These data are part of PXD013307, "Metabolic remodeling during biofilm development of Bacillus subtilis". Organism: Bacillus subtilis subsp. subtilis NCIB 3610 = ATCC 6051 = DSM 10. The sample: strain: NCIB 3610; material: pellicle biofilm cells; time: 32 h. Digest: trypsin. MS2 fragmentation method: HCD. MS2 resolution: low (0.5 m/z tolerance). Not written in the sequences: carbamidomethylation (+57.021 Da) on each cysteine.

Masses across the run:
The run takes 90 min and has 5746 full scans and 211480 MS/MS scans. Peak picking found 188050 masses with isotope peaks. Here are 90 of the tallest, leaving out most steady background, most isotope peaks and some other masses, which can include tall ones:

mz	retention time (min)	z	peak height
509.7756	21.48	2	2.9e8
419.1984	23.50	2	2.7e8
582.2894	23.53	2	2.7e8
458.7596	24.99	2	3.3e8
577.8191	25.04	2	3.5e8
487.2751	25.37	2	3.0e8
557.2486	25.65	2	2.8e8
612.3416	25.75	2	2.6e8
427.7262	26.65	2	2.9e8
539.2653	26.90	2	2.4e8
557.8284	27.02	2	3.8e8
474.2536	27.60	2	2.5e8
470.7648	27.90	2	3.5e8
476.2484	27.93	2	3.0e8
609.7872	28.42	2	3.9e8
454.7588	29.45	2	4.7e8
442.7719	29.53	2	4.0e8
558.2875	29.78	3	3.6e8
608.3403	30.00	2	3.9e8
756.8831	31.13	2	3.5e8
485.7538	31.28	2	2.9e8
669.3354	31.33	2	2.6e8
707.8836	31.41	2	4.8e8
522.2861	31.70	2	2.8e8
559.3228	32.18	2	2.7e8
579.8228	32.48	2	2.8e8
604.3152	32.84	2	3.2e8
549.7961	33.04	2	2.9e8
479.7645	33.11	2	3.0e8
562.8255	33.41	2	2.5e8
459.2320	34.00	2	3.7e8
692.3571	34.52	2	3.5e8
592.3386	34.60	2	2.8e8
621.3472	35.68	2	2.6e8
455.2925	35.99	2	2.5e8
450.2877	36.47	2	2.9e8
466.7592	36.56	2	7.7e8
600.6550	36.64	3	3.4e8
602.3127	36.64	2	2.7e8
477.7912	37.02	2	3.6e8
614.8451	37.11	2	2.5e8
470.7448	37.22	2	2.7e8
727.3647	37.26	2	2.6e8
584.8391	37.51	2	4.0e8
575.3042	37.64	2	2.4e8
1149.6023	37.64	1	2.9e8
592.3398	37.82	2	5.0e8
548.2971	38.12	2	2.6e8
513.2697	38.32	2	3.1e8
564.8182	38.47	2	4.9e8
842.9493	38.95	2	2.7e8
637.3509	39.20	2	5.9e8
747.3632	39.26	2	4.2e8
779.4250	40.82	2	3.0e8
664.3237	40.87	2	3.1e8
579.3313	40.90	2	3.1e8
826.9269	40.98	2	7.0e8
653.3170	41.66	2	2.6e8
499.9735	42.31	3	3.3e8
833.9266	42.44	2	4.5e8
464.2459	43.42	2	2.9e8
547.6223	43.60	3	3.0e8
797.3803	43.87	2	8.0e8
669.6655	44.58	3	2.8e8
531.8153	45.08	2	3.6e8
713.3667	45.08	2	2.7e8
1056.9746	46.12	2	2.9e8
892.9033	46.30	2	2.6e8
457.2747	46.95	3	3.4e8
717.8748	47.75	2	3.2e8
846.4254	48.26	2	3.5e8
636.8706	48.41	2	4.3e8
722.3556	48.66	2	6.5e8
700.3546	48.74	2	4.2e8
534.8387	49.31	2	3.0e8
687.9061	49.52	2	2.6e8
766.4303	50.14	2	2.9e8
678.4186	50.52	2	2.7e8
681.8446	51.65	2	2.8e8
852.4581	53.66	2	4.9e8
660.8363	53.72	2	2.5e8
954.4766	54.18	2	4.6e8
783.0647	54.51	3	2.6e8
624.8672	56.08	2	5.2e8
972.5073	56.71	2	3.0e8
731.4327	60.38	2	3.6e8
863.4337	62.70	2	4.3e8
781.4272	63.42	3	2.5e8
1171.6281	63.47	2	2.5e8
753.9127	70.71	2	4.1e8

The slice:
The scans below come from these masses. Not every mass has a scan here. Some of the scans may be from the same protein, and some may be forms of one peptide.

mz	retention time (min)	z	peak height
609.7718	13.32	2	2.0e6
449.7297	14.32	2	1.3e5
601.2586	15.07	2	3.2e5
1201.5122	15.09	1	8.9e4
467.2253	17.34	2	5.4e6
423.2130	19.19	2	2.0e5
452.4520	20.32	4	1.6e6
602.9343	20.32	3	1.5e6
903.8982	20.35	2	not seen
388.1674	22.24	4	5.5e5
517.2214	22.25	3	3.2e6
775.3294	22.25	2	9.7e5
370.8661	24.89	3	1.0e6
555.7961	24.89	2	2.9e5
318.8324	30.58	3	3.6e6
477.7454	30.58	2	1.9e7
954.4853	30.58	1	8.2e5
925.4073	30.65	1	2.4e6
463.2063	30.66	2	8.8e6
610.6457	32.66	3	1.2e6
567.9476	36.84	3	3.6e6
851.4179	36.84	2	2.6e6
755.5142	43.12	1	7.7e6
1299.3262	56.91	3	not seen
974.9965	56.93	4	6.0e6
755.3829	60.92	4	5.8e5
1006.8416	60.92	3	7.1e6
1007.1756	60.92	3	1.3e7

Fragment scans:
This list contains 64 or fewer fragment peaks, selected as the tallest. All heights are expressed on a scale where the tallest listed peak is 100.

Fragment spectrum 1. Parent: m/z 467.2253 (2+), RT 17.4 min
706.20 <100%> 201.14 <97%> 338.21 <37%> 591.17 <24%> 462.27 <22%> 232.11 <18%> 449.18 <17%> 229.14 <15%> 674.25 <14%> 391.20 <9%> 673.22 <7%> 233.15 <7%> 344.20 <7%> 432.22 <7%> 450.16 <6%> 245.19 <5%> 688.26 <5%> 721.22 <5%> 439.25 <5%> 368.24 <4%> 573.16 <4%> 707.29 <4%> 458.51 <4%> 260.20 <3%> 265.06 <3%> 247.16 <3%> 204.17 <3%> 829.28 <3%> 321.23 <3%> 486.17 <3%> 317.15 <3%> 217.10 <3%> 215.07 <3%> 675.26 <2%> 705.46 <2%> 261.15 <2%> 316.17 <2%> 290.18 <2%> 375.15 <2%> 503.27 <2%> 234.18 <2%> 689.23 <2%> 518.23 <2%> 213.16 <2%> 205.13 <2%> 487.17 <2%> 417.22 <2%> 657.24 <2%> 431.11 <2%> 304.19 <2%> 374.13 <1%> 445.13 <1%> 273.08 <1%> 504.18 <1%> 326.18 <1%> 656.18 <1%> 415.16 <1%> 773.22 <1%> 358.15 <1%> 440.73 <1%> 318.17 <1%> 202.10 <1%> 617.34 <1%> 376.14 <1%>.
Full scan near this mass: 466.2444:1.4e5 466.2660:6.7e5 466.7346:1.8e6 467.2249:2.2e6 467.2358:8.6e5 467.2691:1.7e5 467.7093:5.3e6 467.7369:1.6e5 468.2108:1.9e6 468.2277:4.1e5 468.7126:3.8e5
Plausible peptides: no peptide assigned

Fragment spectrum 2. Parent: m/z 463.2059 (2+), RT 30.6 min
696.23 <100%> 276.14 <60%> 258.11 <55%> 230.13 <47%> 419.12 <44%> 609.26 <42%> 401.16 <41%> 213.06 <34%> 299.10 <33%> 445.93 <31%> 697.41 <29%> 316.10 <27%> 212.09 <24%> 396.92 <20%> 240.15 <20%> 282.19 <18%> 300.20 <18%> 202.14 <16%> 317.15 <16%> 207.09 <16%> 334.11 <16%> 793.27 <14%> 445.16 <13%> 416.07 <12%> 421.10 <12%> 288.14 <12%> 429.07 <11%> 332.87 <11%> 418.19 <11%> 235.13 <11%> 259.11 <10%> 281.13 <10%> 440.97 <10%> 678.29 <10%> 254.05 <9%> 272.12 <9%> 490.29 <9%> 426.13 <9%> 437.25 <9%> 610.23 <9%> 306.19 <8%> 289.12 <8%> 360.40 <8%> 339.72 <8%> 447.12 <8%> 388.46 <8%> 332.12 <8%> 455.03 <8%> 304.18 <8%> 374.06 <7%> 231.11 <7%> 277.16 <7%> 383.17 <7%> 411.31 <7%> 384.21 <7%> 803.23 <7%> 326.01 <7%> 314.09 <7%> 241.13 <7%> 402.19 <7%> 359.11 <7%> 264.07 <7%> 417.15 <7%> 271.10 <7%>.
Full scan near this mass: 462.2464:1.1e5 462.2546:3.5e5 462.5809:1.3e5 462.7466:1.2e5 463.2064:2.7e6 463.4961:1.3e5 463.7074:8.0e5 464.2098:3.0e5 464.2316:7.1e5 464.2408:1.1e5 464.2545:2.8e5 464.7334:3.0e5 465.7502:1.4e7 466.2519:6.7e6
Plausible peptides: {"DNSFWEK": "90%"}
Annotated peaks: a2 at 202.14, b2-H2O at 212.09, b2-NH3 at 213.06, b2 at 230.13, y2 at 276.14, b3-H2O at 299.10, y3-NH3 at 445.16, y4 at 609.26, y4 13C at 610.23, y5-H2O at 678.29, y5 at 696.23, y5 13C at 697.41

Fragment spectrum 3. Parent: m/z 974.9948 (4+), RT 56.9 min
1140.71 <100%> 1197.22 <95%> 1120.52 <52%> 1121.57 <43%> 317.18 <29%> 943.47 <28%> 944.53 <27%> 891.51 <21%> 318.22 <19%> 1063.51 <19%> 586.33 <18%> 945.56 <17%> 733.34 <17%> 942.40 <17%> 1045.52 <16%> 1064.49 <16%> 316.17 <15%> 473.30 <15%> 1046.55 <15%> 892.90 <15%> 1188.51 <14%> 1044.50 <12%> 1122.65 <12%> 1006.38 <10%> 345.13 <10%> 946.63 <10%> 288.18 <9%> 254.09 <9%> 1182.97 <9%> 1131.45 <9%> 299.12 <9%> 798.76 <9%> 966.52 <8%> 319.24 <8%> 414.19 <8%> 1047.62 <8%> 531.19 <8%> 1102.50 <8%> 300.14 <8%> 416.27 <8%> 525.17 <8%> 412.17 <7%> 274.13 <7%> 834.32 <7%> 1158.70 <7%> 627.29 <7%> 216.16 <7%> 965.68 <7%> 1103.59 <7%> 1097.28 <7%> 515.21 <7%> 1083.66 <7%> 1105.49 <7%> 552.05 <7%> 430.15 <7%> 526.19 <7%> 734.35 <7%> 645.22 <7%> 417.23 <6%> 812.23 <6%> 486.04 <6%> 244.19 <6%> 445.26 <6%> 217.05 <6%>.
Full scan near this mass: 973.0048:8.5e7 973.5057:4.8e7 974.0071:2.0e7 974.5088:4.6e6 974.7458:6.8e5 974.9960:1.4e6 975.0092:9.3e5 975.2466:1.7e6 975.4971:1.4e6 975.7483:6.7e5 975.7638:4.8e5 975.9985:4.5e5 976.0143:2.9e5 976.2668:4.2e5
Plausible peptides: {"SLTQLAEEHGFTVVNQHSDAN[+0.9840]IIASIGGDGTFLQAVR": "35%", "SLTQLAEEHGFTVVN[+0.9840]QHSDANIIASIGGDGTFLQAVR": "30%", "SLTQLAEEHGFTVVNQ[+0.9840]HSDANIIASIGGDGTFLQAVR": "10%", "SLTQLAEEHGFTVVNQHSDANIIASIGGDGTFLQAVR via the M+1 peak": "10%"}
Annotated peaks for the first candidate: y3 at 345.13, b4-H2O at 412.17, b4 at 430.15, y4 at 473.30, y5 at 586.33, y6 at 733.34, y6 13C at 734.35, y7 at 834.32, y8 at 891.51, y9 at 1006.38, y10-H2O at 1045.52, y10 at 1063.51, y10 13C at 1064.49, y11-H2O at 1102.50, y11 at 1120.52, y11 13C at 1121.57, b21-H2O(2+) at 1131.45, b21(2+) at 1140.71, b22-NH3(2+) or b22-H2O(2+) at 1188.51, b22(2+) at 1197.22

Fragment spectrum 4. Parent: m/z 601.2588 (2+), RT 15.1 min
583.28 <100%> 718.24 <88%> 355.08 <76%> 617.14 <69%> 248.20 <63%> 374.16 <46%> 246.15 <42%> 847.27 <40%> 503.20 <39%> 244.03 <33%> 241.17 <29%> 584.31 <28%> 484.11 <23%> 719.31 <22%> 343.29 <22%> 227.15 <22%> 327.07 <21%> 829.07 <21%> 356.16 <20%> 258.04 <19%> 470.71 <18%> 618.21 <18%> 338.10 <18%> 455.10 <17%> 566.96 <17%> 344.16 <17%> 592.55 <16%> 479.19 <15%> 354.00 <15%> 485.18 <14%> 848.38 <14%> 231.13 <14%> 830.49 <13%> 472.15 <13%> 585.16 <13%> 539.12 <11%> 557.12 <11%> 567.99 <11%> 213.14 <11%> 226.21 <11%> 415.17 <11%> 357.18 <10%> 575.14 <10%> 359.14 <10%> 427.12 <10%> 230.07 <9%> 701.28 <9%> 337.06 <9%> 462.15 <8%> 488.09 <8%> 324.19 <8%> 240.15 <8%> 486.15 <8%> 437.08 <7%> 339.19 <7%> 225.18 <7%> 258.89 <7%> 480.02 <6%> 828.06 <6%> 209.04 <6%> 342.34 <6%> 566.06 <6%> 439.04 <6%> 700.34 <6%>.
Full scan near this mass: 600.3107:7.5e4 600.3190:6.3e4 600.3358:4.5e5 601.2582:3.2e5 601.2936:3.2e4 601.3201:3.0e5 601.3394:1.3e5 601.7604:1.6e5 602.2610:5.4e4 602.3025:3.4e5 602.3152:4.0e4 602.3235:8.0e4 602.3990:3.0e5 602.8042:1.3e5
Plausible peptides: {"[-17.0265]-QDQETNEQAR": "99%"}
Annotated peaks: b2-H2O at 209.04, b2 at 227.15, y2 at 246.15, a3 at 327.07, b3-H2O at 337.06, b3-NH3 at 338.10, b3 at 355.08, y3 at 374.16, b4 at 484.11, y4 at 503.20, y5 at 617.14, y5 13C at 618.21, y6-H2O at 700.34, y6-NH3 at 701.28, y6 at 718.24, y6 13C at 719.31, y7 at 847.27, y7 13C at 848.38

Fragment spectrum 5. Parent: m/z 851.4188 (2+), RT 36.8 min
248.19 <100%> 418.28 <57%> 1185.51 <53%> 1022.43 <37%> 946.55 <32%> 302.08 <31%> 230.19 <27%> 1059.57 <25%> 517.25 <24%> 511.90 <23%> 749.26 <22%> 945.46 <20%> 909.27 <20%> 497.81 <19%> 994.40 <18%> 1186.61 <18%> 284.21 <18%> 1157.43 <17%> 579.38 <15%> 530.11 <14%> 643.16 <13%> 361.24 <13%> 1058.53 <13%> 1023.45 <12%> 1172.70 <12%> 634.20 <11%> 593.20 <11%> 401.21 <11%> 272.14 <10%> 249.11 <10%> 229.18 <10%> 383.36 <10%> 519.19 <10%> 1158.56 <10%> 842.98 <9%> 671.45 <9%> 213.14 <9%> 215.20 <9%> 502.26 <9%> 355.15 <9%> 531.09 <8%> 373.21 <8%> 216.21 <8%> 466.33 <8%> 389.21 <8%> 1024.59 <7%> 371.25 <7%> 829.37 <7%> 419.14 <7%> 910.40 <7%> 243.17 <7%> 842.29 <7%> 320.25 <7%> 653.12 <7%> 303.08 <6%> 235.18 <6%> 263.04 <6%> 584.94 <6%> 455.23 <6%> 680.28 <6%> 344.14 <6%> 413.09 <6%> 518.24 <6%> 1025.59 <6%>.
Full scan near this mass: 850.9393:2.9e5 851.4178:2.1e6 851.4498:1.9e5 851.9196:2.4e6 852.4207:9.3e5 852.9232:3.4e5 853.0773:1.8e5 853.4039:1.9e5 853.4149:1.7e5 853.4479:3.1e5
Plausible peptides: {"TNFRDDCLYVGITK": "99%"}
Annotated peaks: y2-H2O at 230.19, y2 at 248.19, y3-NH3 at 344.14, y3 at 361.24, y4-NH3 at 401.21, y4 at 418.28, y4 13C at 419.14, b7(2+) at 455.23, b4-NH3 at 502.26, b8(2+) at 511.90, y5 at 517.25, y5 13C at 518.24, b4 at 519.19, b9(2+) at 593.20, b5 at 634.20, b11(2+) at 671.45, y6 at 680.28, b6 at 749.26, b7 at 909.27, b7 13C at 910.40, a8 at 994.40, b8 at 1022.43, b8 13C at 1023.45, b9 at 1185.51, b9 13C at 1186.61

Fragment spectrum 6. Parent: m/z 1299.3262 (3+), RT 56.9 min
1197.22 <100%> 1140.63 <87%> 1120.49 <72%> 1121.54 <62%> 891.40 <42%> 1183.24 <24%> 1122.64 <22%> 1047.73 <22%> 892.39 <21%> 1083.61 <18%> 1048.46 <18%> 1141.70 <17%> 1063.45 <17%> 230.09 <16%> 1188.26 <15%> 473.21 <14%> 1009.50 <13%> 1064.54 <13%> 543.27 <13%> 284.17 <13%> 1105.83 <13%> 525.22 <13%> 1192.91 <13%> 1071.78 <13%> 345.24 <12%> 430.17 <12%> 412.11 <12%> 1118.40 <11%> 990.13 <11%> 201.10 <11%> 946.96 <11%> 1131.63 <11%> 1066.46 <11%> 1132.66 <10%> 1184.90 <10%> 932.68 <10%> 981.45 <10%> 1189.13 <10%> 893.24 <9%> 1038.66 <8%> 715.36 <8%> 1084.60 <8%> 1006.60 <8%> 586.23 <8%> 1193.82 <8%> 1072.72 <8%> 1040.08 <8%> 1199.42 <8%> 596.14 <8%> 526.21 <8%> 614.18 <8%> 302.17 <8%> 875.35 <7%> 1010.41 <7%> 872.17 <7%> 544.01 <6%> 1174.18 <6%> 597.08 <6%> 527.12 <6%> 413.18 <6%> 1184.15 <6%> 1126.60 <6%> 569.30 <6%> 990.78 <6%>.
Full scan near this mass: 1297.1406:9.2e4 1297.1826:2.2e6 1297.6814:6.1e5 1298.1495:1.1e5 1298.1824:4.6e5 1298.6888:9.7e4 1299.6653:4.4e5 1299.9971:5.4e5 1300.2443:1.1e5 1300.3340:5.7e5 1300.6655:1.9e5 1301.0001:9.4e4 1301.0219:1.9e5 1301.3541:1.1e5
Plausible peptides: {"SLTQLAEEHGFTVVNQHSDANIIASIGGDGTFLQAVR": "99%"}
Annotated peaks: b2 at 201.10, b3-H2O at 284.17, b3 at 302.17, y3 at 345.24, b4-H2O at 412.11, b4 at 430.17, y4 at 473.21, b5-H2O at 525.22, b5 at 543.27, y5-NH3 at 569.30, y5 at 586.23, b6 at 614.18, y6-H2O or a7 at 715.36, y8 at 891.40, y8 13C at 892.39, b18(2+) at 990.13, y9 at 1006.60, b9 at 1009.50, b9 13C at 1010.41, b19-H2O(2+) at 1038.66, b19(2+) at 1047.73, b10-H2O at 1048.46, y10 at 1063.45, y10 13C at 1064.54, b10 at 1066.46, y21(2+) at 1071.78, y11 at 1120.49, y11 13C at 1121.54, y22-H2O(2+) at 1126.60, y23(2+) or y34-H2O(3+) at 1192.91

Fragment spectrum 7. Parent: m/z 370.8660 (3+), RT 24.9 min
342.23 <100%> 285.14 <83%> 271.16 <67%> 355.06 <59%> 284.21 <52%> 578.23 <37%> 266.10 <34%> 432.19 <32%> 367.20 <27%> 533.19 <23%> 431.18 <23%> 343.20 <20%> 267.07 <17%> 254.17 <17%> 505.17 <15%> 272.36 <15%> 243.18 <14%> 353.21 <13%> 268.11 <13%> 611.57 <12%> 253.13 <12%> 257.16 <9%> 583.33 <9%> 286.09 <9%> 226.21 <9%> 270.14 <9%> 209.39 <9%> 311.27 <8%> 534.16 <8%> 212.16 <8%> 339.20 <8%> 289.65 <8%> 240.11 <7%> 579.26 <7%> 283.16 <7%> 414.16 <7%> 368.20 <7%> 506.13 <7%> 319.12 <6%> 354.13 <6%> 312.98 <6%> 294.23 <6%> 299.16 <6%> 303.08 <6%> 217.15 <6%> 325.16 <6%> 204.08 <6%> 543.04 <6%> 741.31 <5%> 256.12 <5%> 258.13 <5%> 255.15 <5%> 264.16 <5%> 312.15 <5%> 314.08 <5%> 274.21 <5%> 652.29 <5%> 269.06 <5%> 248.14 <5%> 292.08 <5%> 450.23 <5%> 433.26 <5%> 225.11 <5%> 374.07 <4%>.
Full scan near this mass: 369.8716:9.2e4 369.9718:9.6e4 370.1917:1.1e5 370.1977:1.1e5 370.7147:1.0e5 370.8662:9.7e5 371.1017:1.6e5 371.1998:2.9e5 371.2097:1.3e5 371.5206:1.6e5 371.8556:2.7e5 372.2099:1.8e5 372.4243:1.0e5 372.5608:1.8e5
Plausible peptides: {"RNVYFFHK": "98%"}
Annotated peaks: a2 at 243.18, b2-H2O at 253.13, b2-NH3 at 254.17, y2-H2O at 266.10, b2 at 271.16, y2 at 284.21, y4(2+) at 289.65, a3 at 342.23, b3-NH3 at 353.21, y3 at 431.18, b4 at 533.19, b4 13C at 534.16, y4 at 578.23, y4 13C at 579.26, y5 at 741.31

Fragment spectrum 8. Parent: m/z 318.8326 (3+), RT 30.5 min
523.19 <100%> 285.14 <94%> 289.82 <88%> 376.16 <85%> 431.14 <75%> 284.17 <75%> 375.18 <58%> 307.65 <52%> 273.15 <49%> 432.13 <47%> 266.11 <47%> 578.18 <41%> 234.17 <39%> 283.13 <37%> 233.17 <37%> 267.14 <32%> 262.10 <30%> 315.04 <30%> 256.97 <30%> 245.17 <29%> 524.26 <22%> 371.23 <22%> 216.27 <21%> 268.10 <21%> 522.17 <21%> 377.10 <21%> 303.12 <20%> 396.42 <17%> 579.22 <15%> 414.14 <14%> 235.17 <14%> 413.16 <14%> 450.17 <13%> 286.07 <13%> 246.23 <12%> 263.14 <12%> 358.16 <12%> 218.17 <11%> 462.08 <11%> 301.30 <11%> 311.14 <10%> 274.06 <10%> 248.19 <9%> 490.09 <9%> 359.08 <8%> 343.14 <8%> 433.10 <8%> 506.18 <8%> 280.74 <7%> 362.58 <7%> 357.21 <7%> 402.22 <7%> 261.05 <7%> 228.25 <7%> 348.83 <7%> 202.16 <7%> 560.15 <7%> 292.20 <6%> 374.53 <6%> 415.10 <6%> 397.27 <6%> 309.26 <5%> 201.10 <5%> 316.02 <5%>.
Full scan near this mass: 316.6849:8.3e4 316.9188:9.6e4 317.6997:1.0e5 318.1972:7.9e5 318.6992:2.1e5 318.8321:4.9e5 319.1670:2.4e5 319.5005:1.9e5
Relative to scan 7, this peptide measures about 156.10 Da lighter. Recurring here: that scan's y2, y3, y4 and y4(2+).
Plausible peptides: {"NVYFFHK": "95%"}
Annotated peaks: y3(2+) at 216.27, y2-H2O at 266.11, y2 at 284.17, y4(2+) at 289.82, y5(2+) at 371.23, y3-H2O at 413.16, y3-NH3 at 414.14, y3 at 431.14, y4 at 578.18, y4 13C at 579.22

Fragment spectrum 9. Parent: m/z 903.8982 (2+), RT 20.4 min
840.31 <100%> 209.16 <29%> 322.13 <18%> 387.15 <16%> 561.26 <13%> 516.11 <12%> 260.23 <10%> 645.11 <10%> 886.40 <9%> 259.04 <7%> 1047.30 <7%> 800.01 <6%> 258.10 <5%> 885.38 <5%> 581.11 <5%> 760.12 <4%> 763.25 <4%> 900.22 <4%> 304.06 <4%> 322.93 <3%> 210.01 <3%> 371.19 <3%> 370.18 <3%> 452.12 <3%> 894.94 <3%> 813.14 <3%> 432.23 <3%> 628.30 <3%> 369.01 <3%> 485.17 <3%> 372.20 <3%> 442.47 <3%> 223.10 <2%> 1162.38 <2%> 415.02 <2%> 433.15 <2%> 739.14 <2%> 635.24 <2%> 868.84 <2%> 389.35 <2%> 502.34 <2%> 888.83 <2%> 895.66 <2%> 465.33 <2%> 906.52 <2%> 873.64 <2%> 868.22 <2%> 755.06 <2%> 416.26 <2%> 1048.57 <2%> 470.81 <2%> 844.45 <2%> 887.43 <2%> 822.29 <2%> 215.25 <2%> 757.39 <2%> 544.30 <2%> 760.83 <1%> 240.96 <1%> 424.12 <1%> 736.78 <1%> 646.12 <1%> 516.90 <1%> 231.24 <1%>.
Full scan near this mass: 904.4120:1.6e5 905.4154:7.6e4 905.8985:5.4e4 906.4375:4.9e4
Plausible peptides: {"AHLYCDFHSDEREK": "99%"}
Annotated peaks: b2 at 209.16, y2-H2O at 258.10, y2-NH3 at 259.04, b3-H2O at 304.06, b3 at 322.13, y3-NH3 at 415.02, y3 at 432.23, b4 at 485.17, y4 at 561.26, b5 at 645.11, b5 13C at 646.12, b6 at 760.12, y6 at 763.25, prec-H2O(2+) at 894.94, y7 at 900.22, y8 at 1047.30, y9 at 1162.38

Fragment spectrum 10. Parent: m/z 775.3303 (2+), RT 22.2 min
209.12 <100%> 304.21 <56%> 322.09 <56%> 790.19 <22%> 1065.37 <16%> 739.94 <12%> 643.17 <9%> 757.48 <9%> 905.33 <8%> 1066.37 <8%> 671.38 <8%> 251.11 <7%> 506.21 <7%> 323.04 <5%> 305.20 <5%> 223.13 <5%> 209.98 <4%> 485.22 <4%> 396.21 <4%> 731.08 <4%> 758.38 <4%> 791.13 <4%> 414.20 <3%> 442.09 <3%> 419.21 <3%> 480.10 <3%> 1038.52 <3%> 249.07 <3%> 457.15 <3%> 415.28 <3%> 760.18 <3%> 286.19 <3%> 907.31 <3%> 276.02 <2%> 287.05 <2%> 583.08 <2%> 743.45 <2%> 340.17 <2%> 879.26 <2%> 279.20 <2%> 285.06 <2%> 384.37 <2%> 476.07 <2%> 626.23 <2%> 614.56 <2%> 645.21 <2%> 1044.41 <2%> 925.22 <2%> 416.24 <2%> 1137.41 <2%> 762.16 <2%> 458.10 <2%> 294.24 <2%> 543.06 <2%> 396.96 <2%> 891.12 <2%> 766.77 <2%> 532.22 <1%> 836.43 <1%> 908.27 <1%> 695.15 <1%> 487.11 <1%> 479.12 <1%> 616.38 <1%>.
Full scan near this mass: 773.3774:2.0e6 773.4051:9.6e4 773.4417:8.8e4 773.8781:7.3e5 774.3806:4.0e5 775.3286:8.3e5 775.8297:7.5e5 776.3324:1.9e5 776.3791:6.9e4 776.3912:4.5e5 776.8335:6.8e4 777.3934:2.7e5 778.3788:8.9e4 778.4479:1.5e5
Relative to scan 9, this peptide measures about 257.14 Da lighter. Shared peaks include that scan's b2, b3, b4 and b6. Shifted by that mass: that scan's y4 to 304.21 (y2 here), y6 to 506.21 (y4 here), y7 to 643.17 (y5 here), y8 to 790.19 (y6 here), y9 to 905.33 (y7 here).
Plausible peptides: {"AHLYCDFHSDER": "99%"}
Annotated peaks: b2 at 209.12, y2-H2O at 286.19, y2 at 304.21, b3 at 322.09, y3 at 419.21, a4 at 457.15, b4 at 485.22, y4 at 506.21, y5 at 643.17, y10(2+) at 671.38, y11(2+) at 739.94, b6 at 760.18, y6 at 790.19, y6 13C at 791.13, y7 at 905.33, b7 at 907.31, b7 13C at 908.27, y8 at 1065.37, y8 13C at 1066.37

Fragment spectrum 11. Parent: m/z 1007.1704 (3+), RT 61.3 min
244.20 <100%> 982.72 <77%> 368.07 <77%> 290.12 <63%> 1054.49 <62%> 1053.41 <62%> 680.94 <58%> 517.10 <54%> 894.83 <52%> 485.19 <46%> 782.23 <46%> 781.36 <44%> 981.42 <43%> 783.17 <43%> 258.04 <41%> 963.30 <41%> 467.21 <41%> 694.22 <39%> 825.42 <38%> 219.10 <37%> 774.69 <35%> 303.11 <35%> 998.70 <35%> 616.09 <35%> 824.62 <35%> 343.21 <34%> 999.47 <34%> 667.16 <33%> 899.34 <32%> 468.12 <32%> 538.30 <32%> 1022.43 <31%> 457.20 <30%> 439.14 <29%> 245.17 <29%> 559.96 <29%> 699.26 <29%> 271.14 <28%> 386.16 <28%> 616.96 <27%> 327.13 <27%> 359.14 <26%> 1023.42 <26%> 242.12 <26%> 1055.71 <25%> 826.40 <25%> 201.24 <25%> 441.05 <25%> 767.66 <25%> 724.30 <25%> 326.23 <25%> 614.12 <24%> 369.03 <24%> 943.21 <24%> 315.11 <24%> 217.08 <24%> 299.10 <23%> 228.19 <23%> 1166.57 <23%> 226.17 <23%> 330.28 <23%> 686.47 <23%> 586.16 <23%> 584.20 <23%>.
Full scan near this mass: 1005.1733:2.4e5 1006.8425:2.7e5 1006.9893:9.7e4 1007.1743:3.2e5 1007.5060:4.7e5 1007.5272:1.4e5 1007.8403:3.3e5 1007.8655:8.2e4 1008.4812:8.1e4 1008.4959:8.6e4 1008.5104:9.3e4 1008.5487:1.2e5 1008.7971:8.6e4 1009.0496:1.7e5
Plausible peptides: {"SVAGAVVDPLLPCMQVSELASLN[+0.9840]NNTYR": "60%", "SVAGAVVDPLLPCMQVSELASLNNN[+0.9840]TYR": "10%", "SVAGAVVDPLLPCMQVSELASLNN[+0.9840]NTYR": "5%"}
These differ only in where the modification sits.
Annotated peaks for the first candidate: b3 at 258.04, b4 at 315.11, b5 at 386.16, y3 at 439.14, b6-H2O at 467.21, b6 at 485.19, b7 at 584.20, y5 at 667.16, b8 at 699.26, y6 at 782.23, b11 at 1022.43, y9 at 1053.41, y10 at 1166.57

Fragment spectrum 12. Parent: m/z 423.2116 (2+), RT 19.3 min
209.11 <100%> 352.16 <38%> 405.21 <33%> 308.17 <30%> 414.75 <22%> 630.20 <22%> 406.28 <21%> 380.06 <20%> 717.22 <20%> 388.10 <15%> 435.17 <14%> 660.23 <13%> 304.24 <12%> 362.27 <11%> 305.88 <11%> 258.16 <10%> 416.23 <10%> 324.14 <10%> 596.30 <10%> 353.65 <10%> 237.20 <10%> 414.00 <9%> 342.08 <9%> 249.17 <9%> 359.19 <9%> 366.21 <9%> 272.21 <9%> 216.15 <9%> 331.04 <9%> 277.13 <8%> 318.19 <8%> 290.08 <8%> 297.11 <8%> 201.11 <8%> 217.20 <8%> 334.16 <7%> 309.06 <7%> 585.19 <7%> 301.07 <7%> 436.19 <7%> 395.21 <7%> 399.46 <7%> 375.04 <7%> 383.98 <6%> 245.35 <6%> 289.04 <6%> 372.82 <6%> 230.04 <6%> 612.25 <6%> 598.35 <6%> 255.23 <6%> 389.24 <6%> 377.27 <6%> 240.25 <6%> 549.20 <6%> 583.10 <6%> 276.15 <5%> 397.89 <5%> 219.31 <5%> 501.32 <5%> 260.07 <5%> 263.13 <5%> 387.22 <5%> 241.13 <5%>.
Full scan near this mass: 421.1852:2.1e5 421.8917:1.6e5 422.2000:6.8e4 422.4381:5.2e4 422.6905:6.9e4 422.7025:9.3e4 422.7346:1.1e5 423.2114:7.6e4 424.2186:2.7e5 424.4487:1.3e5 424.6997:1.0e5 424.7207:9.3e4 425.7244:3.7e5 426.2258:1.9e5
Plausible peptides: not identified

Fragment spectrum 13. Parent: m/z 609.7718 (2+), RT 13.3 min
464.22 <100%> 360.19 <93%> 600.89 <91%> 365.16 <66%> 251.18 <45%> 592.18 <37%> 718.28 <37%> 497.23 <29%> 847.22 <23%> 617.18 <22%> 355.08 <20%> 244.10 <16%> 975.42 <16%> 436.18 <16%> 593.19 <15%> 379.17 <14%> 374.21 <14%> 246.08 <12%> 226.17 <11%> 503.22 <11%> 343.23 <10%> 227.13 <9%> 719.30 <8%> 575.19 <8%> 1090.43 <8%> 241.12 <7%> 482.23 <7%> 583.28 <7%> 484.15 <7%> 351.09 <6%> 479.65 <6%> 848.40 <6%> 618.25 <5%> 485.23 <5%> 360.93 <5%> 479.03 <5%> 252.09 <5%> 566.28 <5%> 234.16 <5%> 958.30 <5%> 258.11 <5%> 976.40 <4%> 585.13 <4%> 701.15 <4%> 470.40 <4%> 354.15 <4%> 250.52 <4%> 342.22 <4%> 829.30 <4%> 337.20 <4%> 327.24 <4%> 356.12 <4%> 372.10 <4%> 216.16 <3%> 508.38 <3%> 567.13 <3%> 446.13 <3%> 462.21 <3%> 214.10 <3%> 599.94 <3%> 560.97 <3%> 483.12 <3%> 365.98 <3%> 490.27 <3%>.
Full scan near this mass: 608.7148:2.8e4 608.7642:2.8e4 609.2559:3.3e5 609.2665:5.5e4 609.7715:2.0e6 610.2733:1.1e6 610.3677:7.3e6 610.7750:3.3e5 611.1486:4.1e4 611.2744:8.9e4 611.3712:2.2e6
Compared with scan 4, the neutral mass is about 17.03 Da heavier. Shared peaks include scan 4's y2, y3, y4, y5, y6 and y7. Moved by the same mass: scan 4's b2 to 244.10, b3 to 372.10.
Plausible peptides: {"QDQETNEQAR": "99%"}
Annotated peaks: a2 at 216.16, b2-H2O at 226.17, b2 at 244.10, y2 at 246.08, b3-H2O at 354.15, b3-NH3 at 355.08, b3 at 372.10, y3 at 374.21, b4-NH3 at 484.15, y4 at 503.22, b5-NH3 at 585.13, prec-H2O(2+) at 600.89, y5 at 617.18, y5 13C at 618.25, y6 at 718.28, y6 13C at 719.30, y7-H2O at 829.30, y7 at 847.22, y7 13C at 848.40, y8-NH3 at 958.30, y8 at 975.42, y8 13C at 976.40, y9 at 1090.43

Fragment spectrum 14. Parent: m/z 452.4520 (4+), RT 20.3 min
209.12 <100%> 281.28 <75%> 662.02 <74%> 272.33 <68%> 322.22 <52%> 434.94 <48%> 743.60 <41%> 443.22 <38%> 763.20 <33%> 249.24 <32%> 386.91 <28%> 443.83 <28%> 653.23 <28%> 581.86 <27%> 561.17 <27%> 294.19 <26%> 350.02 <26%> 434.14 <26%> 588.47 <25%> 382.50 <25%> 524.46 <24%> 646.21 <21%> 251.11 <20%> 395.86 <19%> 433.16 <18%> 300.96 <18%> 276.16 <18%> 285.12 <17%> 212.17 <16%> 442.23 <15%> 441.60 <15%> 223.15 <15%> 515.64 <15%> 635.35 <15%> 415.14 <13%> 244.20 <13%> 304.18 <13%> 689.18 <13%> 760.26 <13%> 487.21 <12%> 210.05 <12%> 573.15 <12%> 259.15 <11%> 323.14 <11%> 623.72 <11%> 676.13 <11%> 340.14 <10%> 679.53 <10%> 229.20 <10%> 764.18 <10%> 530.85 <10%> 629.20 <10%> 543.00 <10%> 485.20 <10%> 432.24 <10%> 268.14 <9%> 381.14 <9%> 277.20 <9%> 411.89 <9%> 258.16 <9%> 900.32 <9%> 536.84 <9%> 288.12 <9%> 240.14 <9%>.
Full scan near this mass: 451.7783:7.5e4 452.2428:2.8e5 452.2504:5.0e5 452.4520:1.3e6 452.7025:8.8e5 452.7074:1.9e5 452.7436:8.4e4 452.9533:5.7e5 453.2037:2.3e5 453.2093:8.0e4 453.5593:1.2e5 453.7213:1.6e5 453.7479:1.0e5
Same neutral mass as scan 9, at another charge and at about the same time. Shared peaks include scan 9's b2, b3, b4, b6, y3, y4, y6 and y7.
Plausible peptides: {"AHLYCDFHSDEREK": "99%"}
Annotated peaks: b2 at 209.12, y2 at 276.16, y4(2+) at 281.28, a3 at 294.19, b3 at 322.22, y3 at 432.24, b4 at 485.20, y8(2+) at 524.46, y4 at 561.17, y9(2+) at 581.86, b10(2+) at 623.72, y10(2+) at 662.02, y5 at 676.13, y11(2+) at 743.60, b6 at 760.26, y6 at 763.20, y6 13C at 764.18, y7 at 900.32

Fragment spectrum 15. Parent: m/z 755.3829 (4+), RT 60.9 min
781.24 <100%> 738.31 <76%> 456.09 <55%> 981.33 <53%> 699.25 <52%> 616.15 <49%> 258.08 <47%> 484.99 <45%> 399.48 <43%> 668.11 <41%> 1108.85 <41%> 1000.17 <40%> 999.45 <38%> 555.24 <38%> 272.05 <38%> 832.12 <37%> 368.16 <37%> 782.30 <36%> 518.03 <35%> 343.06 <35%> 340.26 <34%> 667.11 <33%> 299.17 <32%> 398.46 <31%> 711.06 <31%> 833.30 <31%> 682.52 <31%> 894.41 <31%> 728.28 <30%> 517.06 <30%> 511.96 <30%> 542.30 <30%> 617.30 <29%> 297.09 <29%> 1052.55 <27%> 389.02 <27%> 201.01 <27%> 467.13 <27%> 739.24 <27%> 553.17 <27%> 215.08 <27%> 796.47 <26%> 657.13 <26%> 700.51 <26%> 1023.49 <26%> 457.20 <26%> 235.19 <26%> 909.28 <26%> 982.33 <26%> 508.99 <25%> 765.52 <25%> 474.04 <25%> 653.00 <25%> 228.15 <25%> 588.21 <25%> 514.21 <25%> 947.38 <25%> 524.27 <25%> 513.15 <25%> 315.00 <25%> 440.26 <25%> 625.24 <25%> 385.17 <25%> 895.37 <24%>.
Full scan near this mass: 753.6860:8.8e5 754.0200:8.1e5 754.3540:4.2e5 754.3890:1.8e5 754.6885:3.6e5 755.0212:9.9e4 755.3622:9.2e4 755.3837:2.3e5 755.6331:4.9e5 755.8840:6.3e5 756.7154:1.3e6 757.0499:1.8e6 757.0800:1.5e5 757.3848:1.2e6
Plausible peptides: {"SVAGAVVDPLLPCMQVSELASLNNNTYR": "90%"}
Annotated peaks: b3 at 258.08, b4-H2O at 297.09, b4 at 315.00, b6-H2O at 467.13, y4 at 553.17, y5 at 667.11, b8 at 699.25, y6 at 781.24, y6 13C at 782.30, y7 at 894.41, b10 at 909.28, y8 at 981.33, y8 13C at 982.33, y17(2+) at 999.45

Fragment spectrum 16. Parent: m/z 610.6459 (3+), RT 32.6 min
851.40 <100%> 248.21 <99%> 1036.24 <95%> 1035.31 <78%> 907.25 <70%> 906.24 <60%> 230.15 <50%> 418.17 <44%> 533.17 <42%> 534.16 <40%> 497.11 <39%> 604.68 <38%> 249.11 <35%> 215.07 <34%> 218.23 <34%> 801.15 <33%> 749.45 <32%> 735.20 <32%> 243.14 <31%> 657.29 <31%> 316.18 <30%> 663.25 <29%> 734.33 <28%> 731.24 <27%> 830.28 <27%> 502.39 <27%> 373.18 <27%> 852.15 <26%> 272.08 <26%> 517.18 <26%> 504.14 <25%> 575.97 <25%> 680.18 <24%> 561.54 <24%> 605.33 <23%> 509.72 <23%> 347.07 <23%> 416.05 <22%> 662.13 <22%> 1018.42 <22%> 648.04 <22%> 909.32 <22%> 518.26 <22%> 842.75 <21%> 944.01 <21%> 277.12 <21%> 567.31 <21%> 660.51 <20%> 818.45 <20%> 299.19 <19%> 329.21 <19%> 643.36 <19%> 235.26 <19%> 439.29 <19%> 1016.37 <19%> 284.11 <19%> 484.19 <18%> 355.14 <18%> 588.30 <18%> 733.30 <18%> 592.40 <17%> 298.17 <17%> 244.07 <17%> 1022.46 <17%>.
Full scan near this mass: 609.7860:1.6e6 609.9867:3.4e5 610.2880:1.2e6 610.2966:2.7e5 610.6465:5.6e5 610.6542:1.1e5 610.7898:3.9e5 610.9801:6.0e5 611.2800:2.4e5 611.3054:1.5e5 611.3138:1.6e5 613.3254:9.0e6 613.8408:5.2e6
Compared with scan 5, the neutral mass is about 128.09 Da heavier. Recurring here: that scan's y2, y4 and y5. Shifted by that mass, divided by the ion's charge: scan 5's b8(2+) to 575.97 (b9(2+) here), b9(2+) to 657.29 (b10(2+) here), b11(2+) to 735.20 (b12(2+) here).
Plausible peptides: {"KTNFRDDCLYVGITK": "99%"}
Annotated peaks: b2 at 230.15, y2 at 248.21, a3 at 316.18, y4 at 418.17, b7(2+) at 439.29, y5 at 517.18, b9(2+) at 575.97, y10(2+) at 592.40, prec-H2O(3+) at 604.68, b10(2+) at 657.29, b12(2+) at 735.20, y13(2+) at 801.15, b14(2+) or y14-H2O(2+) at 842.75, y14(2+) at 851.40

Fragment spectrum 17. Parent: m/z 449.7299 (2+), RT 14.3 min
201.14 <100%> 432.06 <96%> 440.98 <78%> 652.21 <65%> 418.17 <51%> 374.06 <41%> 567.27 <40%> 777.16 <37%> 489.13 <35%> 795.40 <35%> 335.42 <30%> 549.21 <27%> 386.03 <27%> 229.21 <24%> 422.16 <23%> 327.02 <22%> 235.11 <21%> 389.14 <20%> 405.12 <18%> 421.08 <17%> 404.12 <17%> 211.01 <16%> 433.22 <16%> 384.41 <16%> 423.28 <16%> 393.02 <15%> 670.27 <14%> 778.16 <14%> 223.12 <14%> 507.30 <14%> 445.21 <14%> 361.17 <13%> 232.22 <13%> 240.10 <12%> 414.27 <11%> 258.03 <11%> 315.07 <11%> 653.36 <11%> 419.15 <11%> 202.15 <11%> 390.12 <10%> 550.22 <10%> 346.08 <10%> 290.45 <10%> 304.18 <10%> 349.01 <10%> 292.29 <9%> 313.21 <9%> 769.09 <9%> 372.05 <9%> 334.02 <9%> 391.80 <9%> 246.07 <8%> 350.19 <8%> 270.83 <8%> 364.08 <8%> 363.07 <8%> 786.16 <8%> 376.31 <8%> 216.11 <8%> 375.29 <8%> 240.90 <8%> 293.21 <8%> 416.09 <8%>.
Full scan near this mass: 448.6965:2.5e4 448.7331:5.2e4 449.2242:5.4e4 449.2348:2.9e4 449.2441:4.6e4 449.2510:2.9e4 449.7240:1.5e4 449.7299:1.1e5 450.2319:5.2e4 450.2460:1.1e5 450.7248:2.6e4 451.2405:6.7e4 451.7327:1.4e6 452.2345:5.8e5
Plausible peptides: unidentified

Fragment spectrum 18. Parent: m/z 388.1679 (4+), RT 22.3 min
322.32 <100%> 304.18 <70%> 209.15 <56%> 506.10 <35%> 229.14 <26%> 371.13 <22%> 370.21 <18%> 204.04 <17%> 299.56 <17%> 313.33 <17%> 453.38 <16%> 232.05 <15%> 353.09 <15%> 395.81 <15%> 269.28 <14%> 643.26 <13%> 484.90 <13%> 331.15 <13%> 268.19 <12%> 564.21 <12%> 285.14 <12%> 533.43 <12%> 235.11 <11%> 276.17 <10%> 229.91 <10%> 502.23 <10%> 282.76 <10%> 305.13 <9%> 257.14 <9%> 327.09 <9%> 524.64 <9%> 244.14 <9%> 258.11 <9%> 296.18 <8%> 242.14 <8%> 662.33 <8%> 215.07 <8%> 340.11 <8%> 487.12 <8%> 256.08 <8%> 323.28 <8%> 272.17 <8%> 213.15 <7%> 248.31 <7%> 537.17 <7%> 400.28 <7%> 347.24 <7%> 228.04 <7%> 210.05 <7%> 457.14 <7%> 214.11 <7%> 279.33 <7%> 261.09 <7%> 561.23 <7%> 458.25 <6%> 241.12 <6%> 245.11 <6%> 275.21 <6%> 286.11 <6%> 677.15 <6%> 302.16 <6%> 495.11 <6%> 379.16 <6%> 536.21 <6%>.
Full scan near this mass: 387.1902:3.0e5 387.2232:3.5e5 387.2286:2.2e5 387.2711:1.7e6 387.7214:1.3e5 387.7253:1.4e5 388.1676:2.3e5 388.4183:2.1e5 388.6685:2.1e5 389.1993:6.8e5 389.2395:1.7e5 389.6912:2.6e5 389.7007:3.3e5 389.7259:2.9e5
Same neutral mass as scan 10, in a different charge state and at about the same time. Shared peaks include that scan's b2, y2, y4 and y5.
Plausible peptides: {"AHLYCDFHSDER": "99%"}
Annotated peaks: b2 at 209.15, y2 at 304.18, b3 or y5(2+) at 322.32, y6(2+) at 395.81, y7(2+) at 453.38, y4 at 506.10, y8(2+) at 533.43, y5 at 643.26

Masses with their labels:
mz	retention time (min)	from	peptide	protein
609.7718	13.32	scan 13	QDQETNEQAR	nadK2
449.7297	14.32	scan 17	unknown	-
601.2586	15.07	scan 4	[-17.0265]-QDQETNEQAR	nadK2
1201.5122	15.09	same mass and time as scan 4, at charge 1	[-17.0265]-QDQETNEQAR	nadK2
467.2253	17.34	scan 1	unknown	-
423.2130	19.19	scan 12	unknown	-
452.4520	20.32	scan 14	AHLYCDFHSDEREK	nadK2
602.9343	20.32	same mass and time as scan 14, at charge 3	AHLYCDFHSDEREK	nadK2
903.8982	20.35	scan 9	AHLYCDFHSDEREK	nadK2
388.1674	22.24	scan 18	AHLYCDFHSDER	nadK2
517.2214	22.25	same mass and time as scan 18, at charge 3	AHLYCDFHSDER	nadK2
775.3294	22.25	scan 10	AHLYCDFHSDER	nadK2
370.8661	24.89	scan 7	RNVYFFHK	nadK2
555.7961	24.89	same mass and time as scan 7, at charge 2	RNVYFFHK	nadK2
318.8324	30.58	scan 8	NVYFFHK	nadK2
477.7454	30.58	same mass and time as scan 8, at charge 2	NVYFFHK	nadK2
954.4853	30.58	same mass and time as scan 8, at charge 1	NVYFFHK	nadK2
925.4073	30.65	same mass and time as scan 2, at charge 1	DNSFWEK	nadK2
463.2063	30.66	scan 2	DNSFWEK	nadK2
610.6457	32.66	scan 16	KTNFRDDCLYVGITK	nadK2
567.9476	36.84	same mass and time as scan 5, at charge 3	TNFRDDCLYVGITK	nadK2
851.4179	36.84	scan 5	TNFRDDCLYVGITK	nadK2
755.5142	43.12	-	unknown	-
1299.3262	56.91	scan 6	SLTQLAEEHGFTVVNQHSDANIIASIGGDGTFLQAVR	nadK2
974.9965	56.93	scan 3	SLTQLAEEHGFTVVNQHSDAN[+0.9840]IIASIGGDGTFLQAVR (modification uncertain)	nadK2
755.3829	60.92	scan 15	SVAGAVVDPLLPCMQVSELASLNNNTYR	nadK2
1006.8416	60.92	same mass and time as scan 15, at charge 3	SVAGAVVDPLLPCMQVSELASLNNNTYR	nadK2
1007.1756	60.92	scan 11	SVAGAVVDPLLPCMQVSELASLN[+0.9840]NNTYR (uncertain)	nadK2, if the peptide is right

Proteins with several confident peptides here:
- Scans 2, 3, 4, 5, 6, 7, 8, 9, 10, 13, 14, 15, 16 and 18: 10 peptides of NAD kinase 2 (nadK2, O34934). These scans cover residues 6-75, 79-92, 169-196 and 255-261 of its 267 residues. Scan 11 may belong here too.